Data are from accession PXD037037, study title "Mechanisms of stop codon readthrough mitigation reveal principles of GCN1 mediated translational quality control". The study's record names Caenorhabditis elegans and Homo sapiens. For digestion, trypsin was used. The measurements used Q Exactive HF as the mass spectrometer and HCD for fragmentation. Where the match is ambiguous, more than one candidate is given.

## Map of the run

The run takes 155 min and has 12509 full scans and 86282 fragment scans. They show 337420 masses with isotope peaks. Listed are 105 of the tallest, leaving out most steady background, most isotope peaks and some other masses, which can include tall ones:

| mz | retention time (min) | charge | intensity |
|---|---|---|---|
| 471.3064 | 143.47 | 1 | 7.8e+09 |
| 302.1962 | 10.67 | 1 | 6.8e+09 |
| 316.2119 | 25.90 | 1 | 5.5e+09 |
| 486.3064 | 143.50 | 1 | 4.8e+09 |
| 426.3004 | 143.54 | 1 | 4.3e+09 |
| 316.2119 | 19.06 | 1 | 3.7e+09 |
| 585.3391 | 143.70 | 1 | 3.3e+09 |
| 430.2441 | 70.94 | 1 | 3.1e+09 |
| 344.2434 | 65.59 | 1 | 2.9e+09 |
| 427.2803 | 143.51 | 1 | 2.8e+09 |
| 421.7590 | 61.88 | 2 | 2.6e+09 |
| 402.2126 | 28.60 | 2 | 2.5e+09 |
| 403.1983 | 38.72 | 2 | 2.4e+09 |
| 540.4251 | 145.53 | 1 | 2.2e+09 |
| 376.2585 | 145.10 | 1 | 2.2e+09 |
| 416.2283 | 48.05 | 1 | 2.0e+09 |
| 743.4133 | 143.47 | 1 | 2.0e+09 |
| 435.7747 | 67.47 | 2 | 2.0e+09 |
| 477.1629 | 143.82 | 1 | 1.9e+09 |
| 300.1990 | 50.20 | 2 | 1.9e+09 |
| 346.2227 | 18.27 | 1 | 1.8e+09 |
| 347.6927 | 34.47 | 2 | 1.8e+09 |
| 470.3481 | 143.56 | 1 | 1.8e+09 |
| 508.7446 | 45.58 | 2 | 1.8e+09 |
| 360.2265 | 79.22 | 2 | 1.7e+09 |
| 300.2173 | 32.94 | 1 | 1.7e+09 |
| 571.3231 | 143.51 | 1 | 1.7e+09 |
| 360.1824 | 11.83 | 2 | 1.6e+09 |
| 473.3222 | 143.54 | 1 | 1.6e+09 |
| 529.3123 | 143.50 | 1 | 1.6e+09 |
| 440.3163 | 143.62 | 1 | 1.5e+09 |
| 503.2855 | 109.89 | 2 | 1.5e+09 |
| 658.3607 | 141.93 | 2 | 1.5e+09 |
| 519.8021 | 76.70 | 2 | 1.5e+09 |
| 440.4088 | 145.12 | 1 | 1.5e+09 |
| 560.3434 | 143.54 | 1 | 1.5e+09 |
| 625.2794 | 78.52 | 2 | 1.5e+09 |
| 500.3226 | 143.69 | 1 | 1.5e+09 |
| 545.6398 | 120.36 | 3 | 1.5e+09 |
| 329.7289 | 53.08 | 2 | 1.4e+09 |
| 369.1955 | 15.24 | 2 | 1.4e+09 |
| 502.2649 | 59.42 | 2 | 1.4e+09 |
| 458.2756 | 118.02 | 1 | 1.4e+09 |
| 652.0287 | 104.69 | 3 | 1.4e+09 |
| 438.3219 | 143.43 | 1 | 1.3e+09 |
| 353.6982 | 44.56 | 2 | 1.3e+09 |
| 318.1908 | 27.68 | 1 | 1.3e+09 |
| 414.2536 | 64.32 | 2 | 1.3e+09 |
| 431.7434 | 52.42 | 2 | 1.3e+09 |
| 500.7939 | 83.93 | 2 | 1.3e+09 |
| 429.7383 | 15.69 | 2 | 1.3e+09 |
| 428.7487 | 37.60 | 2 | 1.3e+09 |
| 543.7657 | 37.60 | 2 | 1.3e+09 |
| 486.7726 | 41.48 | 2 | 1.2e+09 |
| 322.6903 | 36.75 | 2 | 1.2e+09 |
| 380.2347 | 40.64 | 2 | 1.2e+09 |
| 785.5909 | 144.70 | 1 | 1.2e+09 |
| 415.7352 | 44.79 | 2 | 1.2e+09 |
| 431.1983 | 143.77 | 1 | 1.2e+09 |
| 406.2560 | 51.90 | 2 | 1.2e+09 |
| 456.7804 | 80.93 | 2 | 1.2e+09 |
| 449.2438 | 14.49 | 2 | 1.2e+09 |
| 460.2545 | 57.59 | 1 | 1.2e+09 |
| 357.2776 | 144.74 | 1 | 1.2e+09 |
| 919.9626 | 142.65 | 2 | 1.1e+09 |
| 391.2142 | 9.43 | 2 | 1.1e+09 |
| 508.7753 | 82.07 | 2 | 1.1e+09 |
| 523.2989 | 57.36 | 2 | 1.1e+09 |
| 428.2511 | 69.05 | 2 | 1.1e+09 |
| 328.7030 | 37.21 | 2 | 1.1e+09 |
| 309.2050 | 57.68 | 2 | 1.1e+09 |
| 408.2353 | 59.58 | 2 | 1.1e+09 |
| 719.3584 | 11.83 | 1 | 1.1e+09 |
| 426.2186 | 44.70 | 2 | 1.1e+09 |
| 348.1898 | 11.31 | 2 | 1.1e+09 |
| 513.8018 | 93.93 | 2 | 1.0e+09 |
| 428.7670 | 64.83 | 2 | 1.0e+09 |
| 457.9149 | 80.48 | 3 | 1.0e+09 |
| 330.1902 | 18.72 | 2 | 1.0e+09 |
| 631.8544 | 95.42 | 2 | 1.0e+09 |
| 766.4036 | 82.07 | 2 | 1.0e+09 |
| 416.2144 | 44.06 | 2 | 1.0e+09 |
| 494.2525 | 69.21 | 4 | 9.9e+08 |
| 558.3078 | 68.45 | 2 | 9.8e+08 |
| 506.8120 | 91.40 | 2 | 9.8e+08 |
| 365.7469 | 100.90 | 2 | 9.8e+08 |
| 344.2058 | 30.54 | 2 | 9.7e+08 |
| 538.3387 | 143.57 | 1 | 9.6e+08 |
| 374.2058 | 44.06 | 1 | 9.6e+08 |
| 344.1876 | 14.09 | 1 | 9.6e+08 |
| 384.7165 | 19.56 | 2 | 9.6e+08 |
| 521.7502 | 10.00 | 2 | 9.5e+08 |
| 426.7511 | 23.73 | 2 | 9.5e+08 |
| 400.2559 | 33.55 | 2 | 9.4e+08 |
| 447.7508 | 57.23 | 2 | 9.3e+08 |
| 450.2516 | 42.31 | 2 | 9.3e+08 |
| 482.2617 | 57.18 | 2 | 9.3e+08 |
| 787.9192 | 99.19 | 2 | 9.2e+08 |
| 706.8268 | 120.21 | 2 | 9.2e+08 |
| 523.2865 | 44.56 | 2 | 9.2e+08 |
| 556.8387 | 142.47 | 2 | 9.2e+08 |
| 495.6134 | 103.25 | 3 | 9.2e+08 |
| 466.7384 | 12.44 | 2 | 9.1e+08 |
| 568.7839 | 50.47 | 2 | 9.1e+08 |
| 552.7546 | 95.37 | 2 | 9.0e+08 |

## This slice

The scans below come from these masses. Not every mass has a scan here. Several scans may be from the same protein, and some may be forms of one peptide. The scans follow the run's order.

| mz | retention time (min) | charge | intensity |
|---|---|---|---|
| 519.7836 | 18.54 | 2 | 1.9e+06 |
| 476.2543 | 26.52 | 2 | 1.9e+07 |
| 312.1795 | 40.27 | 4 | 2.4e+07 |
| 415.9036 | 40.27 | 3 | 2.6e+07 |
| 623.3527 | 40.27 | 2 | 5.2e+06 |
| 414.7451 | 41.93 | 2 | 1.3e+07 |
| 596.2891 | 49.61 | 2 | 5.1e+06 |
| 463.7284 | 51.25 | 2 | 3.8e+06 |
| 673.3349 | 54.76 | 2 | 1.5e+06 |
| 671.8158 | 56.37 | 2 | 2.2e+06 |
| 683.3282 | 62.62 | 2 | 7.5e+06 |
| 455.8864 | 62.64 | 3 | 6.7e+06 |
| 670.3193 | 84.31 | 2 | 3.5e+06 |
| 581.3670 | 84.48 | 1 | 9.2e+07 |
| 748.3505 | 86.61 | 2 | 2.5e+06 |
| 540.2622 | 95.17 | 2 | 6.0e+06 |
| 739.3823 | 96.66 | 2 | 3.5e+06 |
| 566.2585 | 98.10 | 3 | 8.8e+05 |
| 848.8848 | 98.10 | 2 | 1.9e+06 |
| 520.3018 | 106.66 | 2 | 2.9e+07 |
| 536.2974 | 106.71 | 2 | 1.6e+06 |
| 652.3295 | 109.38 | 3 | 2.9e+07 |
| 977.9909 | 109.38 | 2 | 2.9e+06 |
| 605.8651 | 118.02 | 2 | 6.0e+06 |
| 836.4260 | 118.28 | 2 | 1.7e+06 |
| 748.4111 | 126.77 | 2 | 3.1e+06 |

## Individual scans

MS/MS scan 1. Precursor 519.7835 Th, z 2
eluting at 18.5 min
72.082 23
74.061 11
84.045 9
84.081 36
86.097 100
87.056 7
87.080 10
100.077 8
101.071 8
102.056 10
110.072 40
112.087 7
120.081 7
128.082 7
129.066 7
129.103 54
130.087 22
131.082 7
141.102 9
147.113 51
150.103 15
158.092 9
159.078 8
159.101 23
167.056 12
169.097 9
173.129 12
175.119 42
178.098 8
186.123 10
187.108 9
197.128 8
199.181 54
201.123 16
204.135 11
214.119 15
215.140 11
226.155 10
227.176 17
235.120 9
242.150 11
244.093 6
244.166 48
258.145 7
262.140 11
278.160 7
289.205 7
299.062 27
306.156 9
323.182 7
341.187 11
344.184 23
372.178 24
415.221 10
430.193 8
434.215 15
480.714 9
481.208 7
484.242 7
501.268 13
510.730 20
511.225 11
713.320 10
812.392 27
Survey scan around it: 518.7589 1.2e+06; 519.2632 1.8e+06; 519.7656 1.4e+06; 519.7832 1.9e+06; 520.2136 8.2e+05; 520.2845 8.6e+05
Putative peptide: IIVENEHGK [secure]
From: Twitchin (unc-22, Q23551)
Labelled peaks:
V immonium: 72.082
E-H2O immonium: 84.045
K-NH3 immonium: 84.081
L/I immonium: 86.097
N immonium: 87.056
E immonium: 102.056
H immonium: 110.072
y1-H2O+: 129.103
y1-NH3+: 130.087
y1+: 147.113
y2-H2O+: 186.123
y2-NH3+: 187.108
a2+: 199.181
y2+: 204.135
b2+: 227.176
y3-H2O+: 323.182
y6+: 713.320
y7+: 812.392

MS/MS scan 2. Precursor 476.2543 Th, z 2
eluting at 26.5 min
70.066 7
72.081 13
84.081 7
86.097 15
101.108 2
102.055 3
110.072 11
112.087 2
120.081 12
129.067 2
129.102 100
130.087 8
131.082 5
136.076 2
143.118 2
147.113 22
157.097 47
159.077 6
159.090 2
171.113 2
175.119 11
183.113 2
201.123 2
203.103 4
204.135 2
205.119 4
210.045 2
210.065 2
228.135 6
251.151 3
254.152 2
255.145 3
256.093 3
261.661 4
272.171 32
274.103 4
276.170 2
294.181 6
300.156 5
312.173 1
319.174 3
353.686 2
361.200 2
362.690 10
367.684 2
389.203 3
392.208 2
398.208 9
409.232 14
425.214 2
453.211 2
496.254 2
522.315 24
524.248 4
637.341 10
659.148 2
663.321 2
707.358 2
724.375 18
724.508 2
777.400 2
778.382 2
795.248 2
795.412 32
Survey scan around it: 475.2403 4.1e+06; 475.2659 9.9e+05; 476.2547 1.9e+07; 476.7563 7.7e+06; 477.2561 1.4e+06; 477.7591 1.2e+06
Putative peptide: GVASDLHPR [secure]
From: 2-hydroxyacyl-CoA lyase (hacl-1, Q17474)
Labelled peaks:
P immonium: 70.066
V immonium: 72.081
L/I immonium: 86.097
H immonium: 110.072
R-NH3 immonium: 112.087
a2+: 129.102
int. AS-CO: 131.082
int. VA-CO: 143.118
b2+: 157.097
int. AS: 159.077
int. VA: 171.113
y1+: 175.119
b3+: 228.135
int. LH: 251.151
y2-NH3+: 255.145
int. ASD-H2O: 256.093
y4++: 261.661
y2+: 272.171
int. ASD: 274.103
y5++: 319.174
y6-H2O++: 353.686
y6++: 362.690
b8++: 389.203
y3-NH3+: 392.208
y7++: 398.208
y3+: 409.232
int. SDLH: 453.211
y4+: 522.315
y5+: 637.341
y6+: 724.375
y7-NH3+: 778.382
y7+: 795.412

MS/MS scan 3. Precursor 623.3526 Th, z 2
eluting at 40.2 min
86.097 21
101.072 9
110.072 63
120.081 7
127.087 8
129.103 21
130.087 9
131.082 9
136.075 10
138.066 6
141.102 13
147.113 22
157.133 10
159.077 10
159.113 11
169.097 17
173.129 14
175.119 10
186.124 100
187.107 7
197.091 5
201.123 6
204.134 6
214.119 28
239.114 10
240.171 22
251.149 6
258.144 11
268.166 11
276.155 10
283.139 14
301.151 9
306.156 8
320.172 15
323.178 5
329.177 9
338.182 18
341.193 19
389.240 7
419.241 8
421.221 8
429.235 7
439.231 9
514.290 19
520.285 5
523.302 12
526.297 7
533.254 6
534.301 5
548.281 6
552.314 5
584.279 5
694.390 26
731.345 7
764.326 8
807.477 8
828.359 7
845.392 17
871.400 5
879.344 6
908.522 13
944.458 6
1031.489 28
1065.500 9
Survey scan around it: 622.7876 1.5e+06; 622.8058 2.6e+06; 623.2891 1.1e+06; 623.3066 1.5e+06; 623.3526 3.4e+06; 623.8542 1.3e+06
Putative peptide: SLHTIPAHIEK [secure]
From: 2-hydroxyacyl-CoA lyase (hacl-1, Q17474)
Labelled peaks:
L/I immonium: 86.097
H immonium: 110.072
y1-H2O+: 129.103
y1-NH3+: 130.087
y1+: 147.113
a2+: 173.129
b2+: 201.123
y2-H2O+: 258.144
y2+: 276.155
int. PAH: 306.156
b3-H2O+: 320.172
b3+: 338.182
y3+: 389.240
int. IPAH: 419.241
b4-H2O+: 421.221
b8++: 429.235
b4+: 439.231
y9-H2O++: 514.290
y4+: 526.297
b5-H2O+: 534.301
int. PAHIE: 548.281
b5+: 552.314
y6+: 694.390
y7+: 807.477
y8+: 908.522

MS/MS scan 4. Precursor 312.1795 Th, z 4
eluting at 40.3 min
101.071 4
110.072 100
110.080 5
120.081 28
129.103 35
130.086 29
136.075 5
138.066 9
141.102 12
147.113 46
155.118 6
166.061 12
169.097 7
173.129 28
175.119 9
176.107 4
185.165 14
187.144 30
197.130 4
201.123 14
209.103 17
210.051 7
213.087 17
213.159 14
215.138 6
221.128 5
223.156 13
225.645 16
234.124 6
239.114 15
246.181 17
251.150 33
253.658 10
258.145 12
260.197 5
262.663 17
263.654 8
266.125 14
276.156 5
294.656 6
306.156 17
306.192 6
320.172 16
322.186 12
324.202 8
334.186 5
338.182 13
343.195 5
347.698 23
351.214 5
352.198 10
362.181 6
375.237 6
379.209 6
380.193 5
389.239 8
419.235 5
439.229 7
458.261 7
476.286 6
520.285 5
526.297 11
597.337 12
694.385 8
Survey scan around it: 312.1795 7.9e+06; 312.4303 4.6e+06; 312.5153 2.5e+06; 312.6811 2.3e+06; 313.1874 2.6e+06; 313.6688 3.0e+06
Same neutral mass as scan 3, at another charge and at about the same time. The peaks in common include scan 3's b2+, b3+, b4+, y1+, y2+, y3+, y4+ and y6+.
Putative peptide: SLHTIPAHIEK [secure]
From: 2-hydroxyacyl-CoA lyase (hacl-1, Q17474)
Labelled peaks:
H immonium: 110.072
y1-H2O+: 129.103
y1-NH3+: 130.086
int. PA-CO: 141.102
y1+: 147.113
int. PA: 169.097
a2+: 173.129
int. TI-CO: 187.144
int. TI-H2O: 197.130
b2+: 201.123
int. AH: 209.103
int. TI: 215.138
int. LH-CO: 223.156
int. HT: 239.114
int. LH: 251.150
y2-H2O+: 258.145
y4++: 263.654
y2+: 276.156
int. PAH: 306.156
b3-H2O+: 320.172
int. AHI: 322.186
int. LHT-H2O: 334.186
b3+: 338.182
y6++: 347.698
int. LHT: 352.198
int. HIE-H2O: 362.181
int. HIE: 380.193
y3+: 389.239
b4+: 439.229
y4+: 526.297
y5+: 597.337
y6+: 694.385

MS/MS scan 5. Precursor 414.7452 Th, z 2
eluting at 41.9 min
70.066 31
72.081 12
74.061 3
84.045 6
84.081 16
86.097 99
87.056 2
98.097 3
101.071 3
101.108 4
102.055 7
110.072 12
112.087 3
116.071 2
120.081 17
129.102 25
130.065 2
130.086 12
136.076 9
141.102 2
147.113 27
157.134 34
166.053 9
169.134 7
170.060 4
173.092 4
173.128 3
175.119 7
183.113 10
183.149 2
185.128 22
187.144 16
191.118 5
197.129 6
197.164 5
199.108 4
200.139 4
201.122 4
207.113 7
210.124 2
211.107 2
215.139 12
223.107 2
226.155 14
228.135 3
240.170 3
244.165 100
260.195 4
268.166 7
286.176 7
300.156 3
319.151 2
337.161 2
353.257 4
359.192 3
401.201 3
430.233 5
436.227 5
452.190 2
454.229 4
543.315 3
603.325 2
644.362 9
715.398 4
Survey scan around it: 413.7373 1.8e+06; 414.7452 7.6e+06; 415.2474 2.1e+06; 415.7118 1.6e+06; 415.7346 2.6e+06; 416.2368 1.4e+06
Putative peptide: LATIADPK [secure]
From: Trehalase (tre-3, F5GUD3)
Labelled peaks:
P immonium: 70.066
T immonium: 74.061
K-NH3 immonium: 84.081
L/I immonium: 86.097
K immonium: 101.108
y1-H2O+: 129.102
y1-NH3+: 130.086
y1+: 147.113
a2+: 157.134
int. AT: 173.092
b2+: 185.128
int. TI-CO: 187.144
int. TI-H2O: 197.129
int. TI: 215.139
y2-H2O+: 226.155
y2+: 244.165
b3-H2O+: 268.166
b3+: 286.176
int. IAD: 300.156
y3+: 359.192
int. TIAD: 401.201
y4+: 430.233
y5+: 543.315
y6+: 644.362
y7+: 715.398

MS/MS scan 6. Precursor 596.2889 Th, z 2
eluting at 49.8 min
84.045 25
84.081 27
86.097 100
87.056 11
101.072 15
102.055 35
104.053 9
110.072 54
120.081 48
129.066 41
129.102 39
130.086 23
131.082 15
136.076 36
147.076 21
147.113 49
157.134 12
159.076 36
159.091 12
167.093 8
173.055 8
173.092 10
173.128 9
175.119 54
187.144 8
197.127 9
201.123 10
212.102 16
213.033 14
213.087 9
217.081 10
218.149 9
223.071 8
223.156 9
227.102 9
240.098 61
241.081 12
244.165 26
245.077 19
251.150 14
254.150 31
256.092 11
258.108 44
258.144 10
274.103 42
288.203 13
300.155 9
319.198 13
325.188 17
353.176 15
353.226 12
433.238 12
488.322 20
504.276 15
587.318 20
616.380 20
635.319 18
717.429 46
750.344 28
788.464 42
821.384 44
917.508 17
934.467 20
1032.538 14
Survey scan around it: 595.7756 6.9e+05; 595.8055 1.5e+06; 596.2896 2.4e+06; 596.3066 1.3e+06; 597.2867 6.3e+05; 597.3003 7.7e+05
Putative peptide: EQIADMANTAK [secure]
From: Delta(3),Delta(2)-enoyl-CoA isomerase (ech-4, Q09603)
Labelled peaks:
E-H2O immonium: 84.045
K-NH3 immonium: 84.081
L/I immonium: 86.097
N immonium: 87.056
Q immonium: 101.072
a1+: 102.055
M immonium: 104.053
y1-H2O+: 129.102
y1-NH3+: 130.086
y1+: 147.113
y2-NH3+: 201.123
y2+: 218.149
b2-H2O+: 240.098
b2-NH3+: 241.081
b2+: 258.108
int. IAD: 300.155
y3+: 319.198
y4+: 433.238
y5+: 504.276
y6+: 635.319
y7+: 750.344
y8+: 821.384
y9+: 934.467

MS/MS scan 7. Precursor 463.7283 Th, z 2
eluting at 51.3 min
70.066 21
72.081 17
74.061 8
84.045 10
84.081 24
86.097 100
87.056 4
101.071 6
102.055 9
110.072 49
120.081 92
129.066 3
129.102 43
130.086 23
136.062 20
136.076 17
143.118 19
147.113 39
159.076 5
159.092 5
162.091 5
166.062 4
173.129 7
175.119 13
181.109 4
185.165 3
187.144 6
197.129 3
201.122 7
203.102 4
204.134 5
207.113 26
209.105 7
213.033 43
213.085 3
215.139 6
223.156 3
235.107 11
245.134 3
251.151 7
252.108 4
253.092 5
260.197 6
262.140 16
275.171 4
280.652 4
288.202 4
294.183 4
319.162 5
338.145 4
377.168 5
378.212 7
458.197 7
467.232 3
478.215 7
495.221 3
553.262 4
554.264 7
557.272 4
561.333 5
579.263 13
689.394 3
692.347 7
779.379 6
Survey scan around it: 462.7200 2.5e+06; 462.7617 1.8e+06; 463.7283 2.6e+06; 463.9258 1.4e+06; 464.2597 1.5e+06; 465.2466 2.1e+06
Putative peptide: FSITTDDK [secure]
From: Twitchin (unc-22, Q23551)
Labelled peaks:
T immonium: 74.061
K-NH3 immonium: 84.081
L/I immonium: 86.097
F immonium: 120.081
y1-H2O+: 129.102
y1-NH3+: 130.086
y1+: 147.113
int. SI-CO: 173.129
int. IT-CO: 187.144
int. IT-H2O: 197.129
int. SI: 201.122
int. TT: 203.102
a2+: 207.113
int. IT: 215.139
b2+: 235.107
y2+: 262.140
y3+: 377.168
y4+: 478.215
y5+: 579.263
y6+: 692.347
y7+: 779.379

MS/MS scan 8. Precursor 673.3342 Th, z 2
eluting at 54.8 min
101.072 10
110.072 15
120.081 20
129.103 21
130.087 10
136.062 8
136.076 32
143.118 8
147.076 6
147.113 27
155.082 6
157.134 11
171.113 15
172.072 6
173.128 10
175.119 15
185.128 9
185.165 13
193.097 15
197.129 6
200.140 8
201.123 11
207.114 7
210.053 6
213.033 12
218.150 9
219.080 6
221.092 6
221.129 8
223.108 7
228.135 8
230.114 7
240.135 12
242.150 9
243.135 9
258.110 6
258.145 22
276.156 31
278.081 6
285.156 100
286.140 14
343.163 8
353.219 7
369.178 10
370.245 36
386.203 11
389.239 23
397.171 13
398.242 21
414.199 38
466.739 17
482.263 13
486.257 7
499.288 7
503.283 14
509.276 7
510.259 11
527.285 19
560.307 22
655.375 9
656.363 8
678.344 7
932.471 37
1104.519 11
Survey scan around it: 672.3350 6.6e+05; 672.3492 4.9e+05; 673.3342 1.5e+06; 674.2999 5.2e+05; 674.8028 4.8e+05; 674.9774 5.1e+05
Putative peptide: AGLGDPSDSASAVAK [probable]
From: Twitchin (unc-22, Q23551)
Labelled peaks:
a2+: 101.072
y1-H2O+: 129.103
y1-NH3+: 130.087
y1+: 147.113
y2-H2O+: 200.140
y2-NH3+: 201.123
y2+: 218.150
b3+: 242.150
y4-H2O+: 370.245
a5+: 386.203
b5+: 414.199
y10++: 466.739
y10+: 932.471
y12+: 1104.519

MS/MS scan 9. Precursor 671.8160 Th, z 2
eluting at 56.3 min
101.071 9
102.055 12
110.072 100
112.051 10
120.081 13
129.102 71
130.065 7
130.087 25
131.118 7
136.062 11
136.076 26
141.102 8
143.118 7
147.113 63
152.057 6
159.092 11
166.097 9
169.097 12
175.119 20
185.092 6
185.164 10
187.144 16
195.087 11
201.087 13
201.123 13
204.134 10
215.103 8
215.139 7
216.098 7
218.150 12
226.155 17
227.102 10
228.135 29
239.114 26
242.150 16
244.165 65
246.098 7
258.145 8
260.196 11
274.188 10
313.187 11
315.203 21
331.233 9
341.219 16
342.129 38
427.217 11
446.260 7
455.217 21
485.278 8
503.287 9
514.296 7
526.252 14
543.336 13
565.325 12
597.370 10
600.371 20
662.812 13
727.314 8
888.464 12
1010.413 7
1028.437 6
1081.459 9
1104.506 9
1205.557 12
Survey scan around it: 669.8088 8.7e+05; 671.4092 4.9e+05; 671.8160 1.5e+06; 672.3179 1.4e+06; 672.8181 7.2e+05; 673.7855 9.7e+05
Putative peptide: HTC[Carbamidomethyl]TLNWDAPK [secure]
From: Twitchin (unc-22, Q23551)
Labelled peaks:
H immonium: 110.072
y1-H2O+: 129.102
y1-NH3+: 130.087
y1+: 147.113
W immonium: 159.092
y2-H2O+: 226.155
b2+: 239.114
y2+: 244.165
y3+: 315.203
prec-H2O++: 662.812
b6+: 727.314
b8-H2O+: 1010.413
b8+: 1028.437
b9-H2O+: 1081.459
y9+: 1104.506
y10+: 1205.557

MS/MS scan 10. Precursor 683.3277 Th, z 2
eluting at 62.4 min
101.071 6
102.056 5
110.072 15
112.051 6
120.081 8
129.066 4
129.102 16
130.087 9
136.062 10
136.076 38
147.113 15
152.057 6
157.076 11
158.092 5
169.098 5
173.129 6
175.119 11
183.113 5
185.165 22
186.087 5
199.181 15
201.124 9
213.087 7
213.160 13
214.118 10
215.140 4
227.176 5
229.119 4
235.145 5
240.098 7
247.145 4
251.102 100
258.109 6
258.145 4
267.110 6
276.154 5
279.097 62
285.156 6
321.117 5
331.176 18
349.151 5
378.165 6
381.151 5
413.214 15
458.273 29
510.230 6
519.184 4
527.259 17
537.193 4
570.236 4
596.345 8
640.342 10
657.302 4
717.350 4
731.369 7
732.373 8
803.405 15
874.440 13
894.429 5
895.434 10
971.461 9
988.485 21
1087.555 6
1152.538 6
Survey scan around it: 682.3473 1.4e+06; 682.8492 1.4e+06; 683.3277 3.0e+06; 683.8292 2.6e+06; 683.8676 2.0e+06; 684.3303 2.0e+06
Putative peptide: DYVNAYINHEK [secure]
From: Delta(3),Delta(2)-enoyl-CoA isomerase (ech-4, Q09603)
Labelled peaks:
E immonium: 102.056
H immonium: 110.072
y1-H2O+: 129.102
y1-NH3+: 130.087
Y immonium: 136.076
y1+: 147.113
int. NA-CO: 158.092
int. NA: 186.087
int. VN: 214.118
a2+: 251.102
y2-H2O+: 258.145
int. HE: 267.110
y2+: 276.154
b2+: 279.097
int. VNA: 285.156
int. NAY: 349.151
b3+: 378.165
int. NHE: 381.151
y3+: 413.214
y4-NH3+: 510.230
y4+: 527.259
y5+: 640.342
y6+: 803.405
y7+: 874.440
y8-NH3+: 971.461
y8+: 988.485
y9+: 1087.555

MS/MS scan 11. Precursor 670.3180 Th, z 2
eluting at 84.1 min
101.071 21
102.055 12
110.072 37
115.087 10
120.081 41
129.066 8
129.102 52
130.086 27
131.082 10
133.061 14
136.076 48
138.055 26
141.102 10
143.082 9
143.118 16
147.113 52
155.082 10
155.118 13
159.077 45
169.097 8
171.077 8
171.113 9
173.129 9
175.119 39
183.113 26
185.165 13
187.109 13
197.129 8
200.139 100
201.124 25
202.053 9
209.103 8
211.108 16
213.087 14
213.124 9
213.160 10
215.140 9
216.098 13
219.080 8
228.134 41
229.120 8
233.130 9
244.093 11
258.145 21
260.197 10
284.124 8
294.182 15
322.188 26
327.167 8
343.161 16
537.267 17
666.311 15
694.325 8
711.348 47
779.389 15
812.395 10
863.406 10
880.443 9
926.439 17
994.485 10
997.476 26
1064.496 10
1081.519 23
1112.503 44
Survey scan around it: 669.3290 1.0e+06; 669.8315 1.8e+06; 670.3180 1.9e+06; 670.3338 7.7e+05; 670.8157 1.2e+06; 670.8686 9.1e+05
Putative peptide: NLDANTPYEFR [secure]
From: Twitchin (unc-22, Q23551)
Labelled peaks:
E immonium: 102.055
F immonium: 120.081
Y immonium: 136.076
y1+: 175.119
a2+: 200.139
b2-NH3+: 211.108
b2+: 228.134
y2+: 322.188
b3+: 343.161
y5-NH3+: 694.325
y5+: 711.348
y6+: 812.395
y7+: 926.439
y8+: 997.476
y9+: 1112.503

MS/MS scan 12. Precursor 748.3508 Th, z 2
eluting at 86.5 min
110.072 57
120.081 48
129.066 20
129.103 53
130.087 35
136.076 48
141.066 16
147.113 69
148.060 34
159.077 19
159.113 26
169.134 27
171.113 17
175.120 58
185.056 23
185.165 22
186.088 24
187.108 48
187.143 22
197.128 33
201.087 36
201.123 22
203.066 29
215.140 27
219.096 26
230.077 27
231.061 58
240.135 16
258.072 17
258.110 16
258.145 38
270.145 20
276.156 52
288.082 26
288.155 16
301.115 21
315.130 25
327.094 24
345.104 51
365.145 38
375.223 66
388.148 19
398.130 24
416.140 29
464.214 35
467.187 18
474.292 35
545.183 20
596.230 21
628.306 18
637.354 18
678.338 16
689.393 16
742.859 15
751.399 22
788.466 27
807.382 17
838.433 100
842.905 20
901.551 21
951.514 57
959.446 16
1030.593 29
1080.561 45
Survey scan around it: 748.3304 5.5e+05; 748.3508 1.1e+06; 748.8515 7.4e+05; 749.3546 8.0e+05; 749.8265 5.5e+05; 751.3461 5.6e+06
Putative peptide: DDGGAEISNYVVEK [secure]
From: Twitchin (unc-22, Q23551)
Labelled peaks:
int. GA: 129.066
y1-H2O+: 129.103
y1-NH3+: 130.087
Y immonium: 136.076
y1+: 147.113
int. GGA: 186.088
int. AE: 201.087
int. IS: 201.123
a2+: 203.066
int. DGG: 230.077
b2+: 231.061
int. GAE: 258.110
y2-H2O+: 258.145
y2+: 276.156
b3+: 288.082
int. DGGA: 301.115
int. GGAE: 315.130
b4-H2O+: 327.094
b4+: 345.104
int. SNY: 365.145
y3+: 375.223
a5+: 388.148
b5-H2O+: 398.130
b5+: 416.140
int. SNYV: 464.214
y4+: 474.292
b6+: 545.183
y5+: 637.354
y6+: 751.399
y7+: 838.433
y8+: 951.514
y9+: 1080.561
Apparently also in the isolation window: DDVHEIVLVGGSTR (2+), giving y1+ 175.120, b4+ 467.187, b5+ 596.230, y7+ 689.393, y8+ 788.466, y9+ 901.551, y10+ 1030.593

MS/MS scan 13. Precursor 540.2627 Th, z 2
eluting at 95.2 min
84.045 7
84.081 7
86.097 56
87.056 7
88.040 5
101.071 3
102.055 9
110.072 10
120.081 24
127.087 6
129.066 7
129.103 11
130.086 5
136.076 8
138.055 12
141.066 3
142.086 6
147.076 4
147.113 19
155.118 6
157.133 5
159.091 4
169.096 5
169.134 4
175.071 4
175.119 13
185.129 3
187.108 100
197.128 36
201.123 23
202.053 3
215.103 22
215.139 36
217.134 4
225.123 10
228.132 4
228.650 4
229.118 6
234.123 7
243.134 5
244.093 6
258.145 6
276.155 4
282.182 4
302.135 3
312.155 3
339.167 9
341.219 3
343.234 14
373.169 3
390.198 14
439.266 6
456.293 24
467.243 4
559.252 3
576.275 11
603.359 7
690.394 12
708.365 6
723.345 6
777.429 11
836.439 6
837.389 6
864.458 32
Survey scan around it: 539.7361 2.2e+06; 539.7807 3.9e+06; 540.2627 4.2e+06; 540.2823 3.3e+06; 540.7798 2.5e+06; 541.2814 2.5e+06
Putative peptide: ELNFWNEK [secure]
From: Trehalase (tre-3, F5GUD3)
Labelled peaks:
E-H2O immonium: 84.045
K-NH3 immonium: 84.081
L/I immonium: 86.097
N immonium: 87.056
a1+: 102.055
F immonium: 120.081
y1-H2O+: 129.103
y1-NH3+: 130.086
y1+: 147.113
W immonium: 159.091
a2+: 215.139
b2-H2O+: 225.123
b2+: 243.134
y2-H2O+: 258.145
y2+: 276.155
b3-H2O+: 339.167
y3-NH3+: 373.169
y3+: 390.198
y4-NH3+: 559.252
y4+: 576.275
y5+: 723.345
y6+: 837.389

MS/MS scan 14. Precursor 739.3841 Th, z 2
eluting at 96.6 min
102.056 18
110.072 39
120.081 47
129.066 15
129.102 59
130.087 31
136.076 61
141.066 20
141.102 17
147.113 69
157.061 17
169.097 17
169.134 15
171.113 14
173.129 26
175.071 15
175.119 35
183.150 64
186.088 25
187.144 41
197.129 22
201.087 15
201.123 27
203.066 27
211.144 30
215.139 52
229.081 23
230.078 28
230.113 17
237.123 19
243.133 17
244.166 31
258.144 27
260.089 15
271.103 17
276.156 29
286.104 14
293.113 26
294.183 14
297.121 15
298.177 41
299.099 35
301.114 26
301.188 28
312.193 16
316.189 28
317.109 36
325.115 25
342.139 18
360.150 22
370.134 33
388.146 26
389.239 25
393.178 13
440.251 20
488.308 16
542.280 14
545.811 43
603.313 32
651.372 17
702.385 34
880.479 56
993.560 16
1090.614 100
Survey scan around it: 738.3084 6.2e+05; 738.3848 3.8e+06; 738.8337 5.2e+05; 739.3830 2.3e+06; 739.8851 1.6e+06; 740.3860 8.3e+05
Putative peptide: SDGGAPITQYVIEK [secure]
From: Twitchin (unc-22, Q23551)
Labelled peaks:
E immonium: 102.056
y1-H2O+: 129.102
y1-NH3+: 130.087
Y immonium: 136.076
y1+: 147.113
a2+: 175.071
int. GGA: 186.088
b2+: 203.066
int. DGG: 230.078
y2-H2O+: 258.144
b3+: 260.089
y2+: 276.156
int. PIT-H2O: 294.183
b4-H2O+: 299.099
int. DGGA: 301.114
int. PIT: 312.193
b4+: 317.109
a5+: 360.150
b5-H2O+: 370.134
b5+: 388.146
y3+: 389.239
int. TQY: 393.178
int. PITQ: 440.251
y4+: 488.308
y9++: 545.811
int. PITQY: 603.313
y5+: 651.372
int. PITQYV: 702.385
y7+: 880.479
y8+: 993.560
y9+: 1090.614

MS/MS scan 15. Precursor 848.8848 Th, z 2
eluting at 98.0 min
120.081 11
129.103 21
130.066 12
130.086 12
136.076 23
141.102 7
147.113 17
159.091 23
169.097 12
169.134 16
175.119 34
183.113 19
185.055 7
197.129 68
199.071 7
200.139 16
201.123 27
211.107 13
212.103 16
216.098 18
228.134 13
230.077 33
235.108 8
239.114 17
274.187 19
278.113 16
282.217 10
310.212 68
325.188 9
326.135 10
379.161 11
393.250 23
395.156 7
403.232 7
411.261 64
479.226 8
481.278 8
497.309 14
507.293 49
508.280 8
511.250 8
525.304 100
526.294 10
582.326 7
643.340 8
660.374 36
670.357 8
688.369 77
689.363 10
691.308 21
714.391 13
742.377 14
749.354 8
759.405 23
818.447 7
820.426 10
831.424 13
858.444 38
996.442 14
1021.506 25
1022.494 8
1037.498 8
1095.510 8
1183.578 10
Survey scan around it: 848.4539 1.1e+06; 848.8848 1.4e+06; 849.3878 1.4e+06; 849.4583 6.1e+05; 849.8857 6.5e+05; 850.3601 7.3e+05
Putative peptide: GTWQEVGTFPDC[Carbamidomethyl]TAK [probable]
From: Twitchin (unc-22, Q23551)
Labelled peaks:
F immonium: 120.081
y1-H2O+: 129.103
y1-NH3+: 130.086
y1+: 147.113
W immonium: 159.091
y2-H2O+: 200.139
y2-NH3+: 201.123
y4+: 479.226
y6+: 691.308
y9+: 996.442
y10+: 1095.510

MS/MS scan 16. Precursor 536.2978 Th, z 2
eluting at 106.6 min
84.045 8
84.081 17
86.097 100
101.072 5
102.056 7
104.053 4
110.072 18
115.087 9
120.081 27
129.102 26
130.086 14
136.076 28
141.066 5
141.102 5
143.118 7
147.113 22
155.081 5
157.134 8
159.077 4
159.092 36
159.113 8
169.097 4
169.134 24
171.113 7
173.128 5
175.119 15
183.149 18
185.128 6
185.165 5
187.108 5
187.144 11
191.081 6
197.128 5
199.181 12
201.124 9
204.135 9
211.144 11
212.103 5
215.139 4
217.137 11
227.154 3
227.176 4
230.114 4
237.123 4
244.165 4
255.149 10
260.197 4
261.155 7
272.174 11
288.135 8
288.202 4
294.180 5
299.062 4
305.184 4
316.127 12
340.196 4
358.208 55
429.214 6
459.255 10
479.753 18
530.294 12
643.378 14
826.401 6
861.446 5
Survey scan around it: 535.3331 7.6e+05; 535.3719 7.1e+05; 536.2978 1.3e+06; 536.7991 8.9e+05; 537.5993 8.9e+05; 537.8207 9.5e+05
Putative peptide: LPW[Dioxidation]LATPGGK [probable]
From: 2-hydroxyacyl-CoA lyase (hacl-1, Q17474)
Labelled peaks:
K-NH3 immonium: 84.081
L/I immonium: 86.097
y1-H2O+: 129.102
y1-NH3+: 130.086
y1+: 147.113
int. PG: 155.081
int. LA-CO: 157.134
W immonium: 159.092
a2+: 183.149
int. LA: 185.128
y2-NH3+: 187.108
y2+: 204.135
b2+: 211.144
int. PGG: 212.103
y3+: 261.155
int. PW[Dioxidation]-CO: 288.135
int. PW[Dioxidation]: 316.127
y4-H2O+: 340.196
y4+: 358.208
b3+: 429.214
y5+: 459.255
y9++: 479.753
y6+: 530.294
y7+: 643.378
y8+: 861.446

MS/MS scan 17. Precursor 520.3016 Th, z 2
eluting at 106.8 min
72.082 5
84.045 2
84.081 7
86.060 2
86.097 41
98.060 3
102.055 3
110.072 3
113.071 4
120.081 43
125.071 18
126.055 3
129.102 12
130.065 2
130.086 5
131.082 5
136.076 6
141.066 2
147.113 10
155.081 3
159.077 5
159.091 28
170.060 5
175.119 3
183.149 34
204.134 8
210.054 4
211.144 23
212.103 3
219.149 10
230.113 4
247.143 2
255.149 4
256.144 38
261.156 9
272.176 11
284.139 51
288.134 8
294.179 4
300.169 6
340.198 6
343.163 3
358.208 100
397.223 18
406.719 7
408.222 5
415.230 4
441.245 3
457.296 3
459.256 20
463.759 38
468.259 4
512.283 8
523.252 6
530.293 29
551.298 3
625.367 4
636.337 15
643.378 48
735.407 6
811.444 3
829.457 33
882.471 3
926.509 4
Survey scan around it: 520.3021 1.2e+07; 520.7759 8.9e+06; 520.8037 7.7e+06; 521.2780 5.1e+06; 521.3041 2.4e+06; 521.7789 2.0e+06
Against scan 16, the neutral mass is about 31.99 Da lighter. Shared peaks include that scan's b2+, y1+, y2+, y3+, y4+, y5+, y6+ and y7+. Moved by the same mass, divided by the ion's charge: scan 16's b3+ to 397.223, y8+ to 829.457, y9++ to 463.759.
Putative peptide: LPWLATPGGK [secure]
From: 2-hydroxyacyl-CoA lyase (hacl-1, Q17474)
Labelled peaks:
K-NH3 immonium: 84.081
L/I immonium: 86.097
y1-H2O+: 129.102
y1-NH3+: 130.086
y1+: 147.113
int. PG: 155.081
W immonium: 159.091
a2+: 183.149
y2+: 204.134
b2+: 211.144
int. PGG: 212.103
int. PW-CO: 256.144
y3+: 261.156
int. WL-CO: 272.176
int. PW: 284.139
int. WL: 300.169
y4-H2O+: 340.198
y4+: 358.208
b3+: 397.223
y8-NH3++: 406.719
y8++: 415.230
y5-H2O+: 441.245
y5+: 459.256
y9++: 463.759
int. PWLA: 468.259
y6-H2O+: 512.283
y6+: 530.293
y7-H2O+: 625.367
y7+: 643.378
y8-H2O+: 811.444
y8+: 829.457
y9+: 926.509
Apparently also in the isolation window: GTFVLDNFK (2+), giving b2+ 159.077, y2+ 294.179, y3+ 408.222, y4+ 523.252, y5+ 636.337, y6+ 735.407, y7+ 882.471

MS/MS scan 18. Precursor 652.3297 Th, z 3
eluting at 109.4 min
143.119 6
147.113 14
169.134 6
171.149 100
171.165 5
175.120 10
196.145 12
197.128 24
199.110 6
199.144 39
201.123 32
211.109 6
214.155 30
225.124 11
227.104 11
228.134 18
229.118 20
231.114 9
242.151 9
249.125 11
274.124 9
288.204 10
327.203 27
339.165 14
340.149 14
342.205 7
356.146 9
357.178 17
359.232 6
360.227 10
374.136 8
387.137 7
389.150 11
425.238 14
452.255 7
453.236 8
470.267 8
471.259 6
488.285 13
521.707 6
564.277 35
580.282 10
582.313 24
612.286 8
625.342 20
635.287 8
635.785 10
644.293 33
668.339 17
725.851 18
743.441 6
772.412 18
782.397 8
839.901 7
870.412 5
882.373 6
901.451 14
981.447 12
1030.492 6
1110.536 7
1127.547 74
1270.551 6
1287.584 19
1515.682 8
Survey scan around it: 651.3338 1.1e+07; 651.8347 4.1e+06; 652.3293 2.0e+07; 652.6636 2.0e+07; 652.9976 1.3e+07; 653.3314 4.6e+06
Putative peptide: VVQIDIC[Carbamidomethyl]PEEFHQNVK [secure]
From: 2-hydroxyacyl-CoA lyase (hacl-1, Q17474)
Labelled peaks:
y1+: 147.113
a2+: 171.149
int. PE-CO: 199.110
b2+: 199.144
int. ID-CO: 201.123
int. QI-CO: 214.155
int. PE: 227.104
int. VQ: 228.134
int. ID: 229.118
int. QI: 242.151
int. IC[Carbamidomethyl]: 274.124
b3+: 327.203
int. IDI: 342.205
int. PEE: 356.146
int. QID: 357.178
y3+: 360.227
int. DIC[Carbamidomethyl]: 389.150
y4-NH3+: 471.259
y4+: 488.285
y9++: 564.277
y5+: 625.342
y10-H2O++: 635.287
y10-NH3++: 635.785
y10++: 644.293
y6+: 772.412
y14-NH3++: 870.412
y7+: 901.451
y8+: 1030.492
y9+: 1127.547
y10-NH3+: 1270.551
y10+: 1287.584
y12+: 1515.682

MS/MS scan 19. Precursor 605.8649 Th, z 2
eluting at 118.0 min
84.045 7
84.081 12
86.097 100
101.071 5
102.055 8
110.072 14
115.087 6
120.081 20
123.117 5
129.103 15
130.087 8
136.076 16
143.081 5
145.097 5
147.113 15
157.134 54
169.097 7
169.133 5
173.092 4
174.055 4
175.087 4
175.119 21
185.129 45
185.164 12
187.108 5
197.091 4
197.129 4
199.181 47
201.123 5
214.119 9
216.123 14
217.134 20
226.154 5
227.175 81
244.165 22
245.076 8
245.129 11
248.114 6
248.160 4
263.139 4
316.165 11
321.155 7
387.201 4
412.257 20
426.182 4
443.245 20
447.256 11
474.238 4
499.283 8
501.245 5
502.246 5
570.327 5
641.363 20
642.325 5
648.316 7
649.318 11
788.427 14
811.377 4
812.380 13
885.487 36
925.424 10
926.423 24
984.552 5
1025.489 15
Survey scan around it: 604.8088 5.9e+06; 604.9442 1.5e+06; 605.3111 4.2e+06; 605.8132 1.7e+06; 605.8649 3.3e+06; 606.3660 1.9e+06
Putative peptide: ILVPFAASPAPK [secure]
From: Twitchin (unc-22, Q23551)
Labelled peaks:
K-NH3 immonium: 84.081
L/I immonium: 86.097
int. AA-CO: 115.087
F immonium: 120.081
y1-H2O+: 129.103
y1-NH3+: 130.087
int. AA: 143.081
y1+: 147.113
int. PA: 169.097
int. VP-CO: 169.133
int. VP: 197.129
a2+: 199.181
int. PF-CO: 217.134
y2-H2O+: 226.154
b2+: 227.175
y2+: 244.165
int. PF: 245.129
int. PFA: 316.165
int. PFAA: 387.201
y4+: 412.257
y9++: 443.245
int. PFAAS: 474.238
y5+: 499.283
y6+: 570.327
y7+: 641.363
y8+: 788.427
y9+: 885.487
y10+: 984.552
Apparently also in the isolation window: ALVNYFYYR (2+), giving y1+ 175.119, b2+ 185.129, y3+ 501.245, y4+ 648.316, y5+ 811.377, y6+ 925.424

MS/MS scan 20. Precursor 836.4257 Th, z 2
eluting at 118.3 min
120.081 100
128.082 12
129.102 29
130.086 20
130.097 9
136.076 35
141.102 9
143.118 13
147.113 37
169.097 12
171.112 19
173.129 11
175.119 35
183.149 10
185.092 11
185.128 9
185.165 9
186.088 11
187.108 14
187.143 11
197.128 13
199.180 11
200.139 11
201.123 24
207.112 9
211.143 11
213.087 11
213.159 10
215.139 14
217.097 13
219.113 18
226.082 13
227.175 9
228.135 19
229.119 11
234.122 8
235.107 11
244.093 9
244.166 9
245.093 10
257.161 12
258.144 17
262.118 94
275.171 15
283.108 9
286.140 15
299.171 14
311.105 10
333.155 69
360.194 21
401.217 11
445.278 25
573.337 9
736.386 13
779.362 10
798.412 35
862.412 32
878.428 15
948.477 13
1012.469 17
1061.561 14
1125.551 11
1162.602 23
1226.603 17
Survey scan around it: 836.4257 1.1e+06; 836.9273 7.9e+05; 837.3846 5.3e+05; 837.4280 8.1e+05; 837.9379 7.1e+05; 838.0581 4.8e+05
Putative peptide: FNALTLEM[Oxidation]YQGIQK [secure]
From: Delta(3),Delta(2)-enoyl-CoA isomerase (ech-4, Q09603)
Labelled peaks:
F immonium: 120.081
y1-H2O+: 129.102
y1-NH3+: 130.086
Y immonium: 136.076
int. GI-CO: 143.118
y1+: 147.113
int. GI: 171.112
int. AL: 185.128
int. NA: 186.088
int. LT-CO: 187.143
int. LT-H2O: 197.128
int. LT: 215.139
a2+: 234.122
b2-NH3+: 245.093
y2-H2O+: 257.161
y2-NH3+: 258.144
b2+: 262.118
y2+: 275.171
int. NAL: 299.171
int. M[Oxidation]Y: 311.105
b3+: 333.155
y4+: 445.278
y5+: 573.337
y6+: 736.386
y8-CH4SO+: 948.477
y8+: 1012.469
y9-CH4SO+: 1061.561
y9+: 1125.551
y10-CH4SO+: 1162.602
y10+: 1226.603

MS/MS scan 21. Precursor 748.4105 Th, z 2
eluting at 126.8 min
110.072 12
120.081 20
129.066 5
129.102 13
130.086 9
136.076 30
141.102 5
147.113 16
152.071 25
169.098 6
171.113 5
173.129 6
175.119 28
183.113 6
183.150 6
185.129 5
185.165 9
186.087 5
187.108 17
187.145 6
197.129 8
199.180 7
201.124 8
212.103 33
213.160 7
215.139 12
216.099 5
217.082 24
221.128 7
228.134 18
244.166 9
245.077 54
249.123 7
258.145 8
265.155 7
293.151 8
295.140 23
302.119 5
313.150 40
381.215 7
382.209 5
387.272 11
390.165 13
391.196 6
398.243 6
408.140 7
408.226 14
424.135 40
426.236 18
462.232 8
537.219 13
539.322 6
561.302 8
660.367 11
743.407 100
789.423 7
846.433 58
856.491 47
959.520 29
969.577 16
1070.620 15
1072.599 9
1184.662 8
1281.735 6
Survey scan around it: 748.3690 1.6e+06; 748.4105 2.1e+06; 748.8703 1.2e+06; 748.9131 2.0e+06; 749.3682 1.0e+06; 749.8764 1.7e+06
Putative peptide: DVPNTILPSGDLVR [secure]
From: Twitchin (unc-22, Q23551)
Labelled peaks:
y1+: 175.119
a2+: 187.108
int. PNT-H2O: 295.140
int. PNT: 313.150
y3+: 387.272
int. PNTI: 426.236
int. PNTIL: 539.322
y7+: 743.407
y8+: 856.491
y9+: 969.577
y10+: 1070.620
y11+: 1184.662

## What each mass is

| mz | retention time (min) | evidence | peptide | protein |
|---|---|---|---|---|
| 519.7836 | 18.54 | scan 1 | IIVENEHGK | unc-22 |
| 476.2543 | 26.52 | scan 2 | GVASDLHPR | hacl-1 |
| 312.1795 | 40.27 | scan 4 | SLHTIPAHIEK | hacl-1 |
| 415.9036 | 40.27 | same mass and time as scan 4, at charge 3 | SLHTIPAHIEK | hacl-1 |
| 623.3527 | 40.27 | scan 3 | SLHTIPAHIEK | hacl-1 |
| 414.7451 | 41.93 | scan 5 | LATIADPK | tre-3 |
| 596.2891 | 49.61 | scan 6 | EQIADMANTAK | ech-4 |
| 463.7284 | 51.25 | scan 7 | FSITTDDK | unc-22 |
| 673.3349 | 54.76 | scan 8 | AGLGDPSDSASAVAK | unc-22 |
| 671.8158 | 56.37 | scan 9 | HTC[Carbamidomethyl]TLNWDAPK | unc-22 |
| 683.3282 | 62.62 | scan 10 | DYVNAYINHEK | ech-4 |
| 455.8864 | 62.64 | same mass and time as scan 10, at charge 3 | DYVNAYINHEK | ech-4 |
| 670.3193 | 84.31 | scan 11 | NLDANTPYEFR | unc-22 |
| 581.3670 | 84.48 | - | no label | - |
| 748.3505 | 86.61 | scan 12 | DDGGAEISNYVVEK | unc-22 |
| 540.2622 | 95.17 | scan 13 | ELNFWNEK | tre-3 |
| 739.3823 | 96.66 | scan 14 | SDGGAPITQYVIEK | unc-22 |
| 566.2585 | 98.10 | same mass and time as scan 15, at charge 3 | GTWQEVGTFPDC[Carbamidomethyl]TAK | unc-22 |
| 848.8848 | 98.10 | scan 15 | GTWQEVGTFPDC[Carbamidomethyl]TAK | unc-22 |
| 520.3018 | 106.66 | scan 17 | LPWLATPGGK | hacl-1 |
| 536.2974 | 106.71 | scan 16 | LPW[Dioxidation]LATPGGK | hacl-1 |
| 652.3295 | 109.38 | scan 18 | VVQIDIC[Carbamidomethyl]PEEFHQNVK | hacl-1 |
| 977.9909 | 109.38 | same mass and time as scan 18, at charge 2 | VVQIDIC[Carbamidomethyl]PEEFHQNVK | hacl-1 |
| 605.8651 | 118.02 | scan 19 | ILVPFAASPAPK | unc-22 |
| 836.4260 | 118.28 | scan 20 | FNALTLEM[Oxidation]YQGIQK | ech-4 |
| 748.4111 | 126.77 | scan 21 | DVPNTILPSGDLVR | unc-22 |

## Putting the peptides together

- Scans 1, 7, 8, 9, 11, 12, 14, 15, 19 and 21: 10 peptides of Twitchin (unc-22, Q23551). These scans cover residues 2311-2324, 3249-3263, 3930-3938, 3996-4010, 4269-4282, 4550-4560, 4994-5004, 5154-5165, 5631-5644 and 6065-6072 of its 7158 residues.
- Scans 2, 3, 4, 16, 17 and 18: 4 peptides of 2-hydroxyacyl-CoA lyase (hacl-1, Q17474). These scans cover residues 201-211, 301-319 and 360-375 of its 634 residues.
- Scans 5 and 13: 2 peptides of Trehalase (tre-3, F5GUD3). These scans cover residues 124-131 and 262-269 of its 608 residues.
- Scans 6, 10 and 20: 3 peptides of Delta(3),Delta(2)-enoyl-CoA isomerase (ech-4, Q09603). These scans cover residues 148-161, 202-212 and 217-227 of its 385 residues.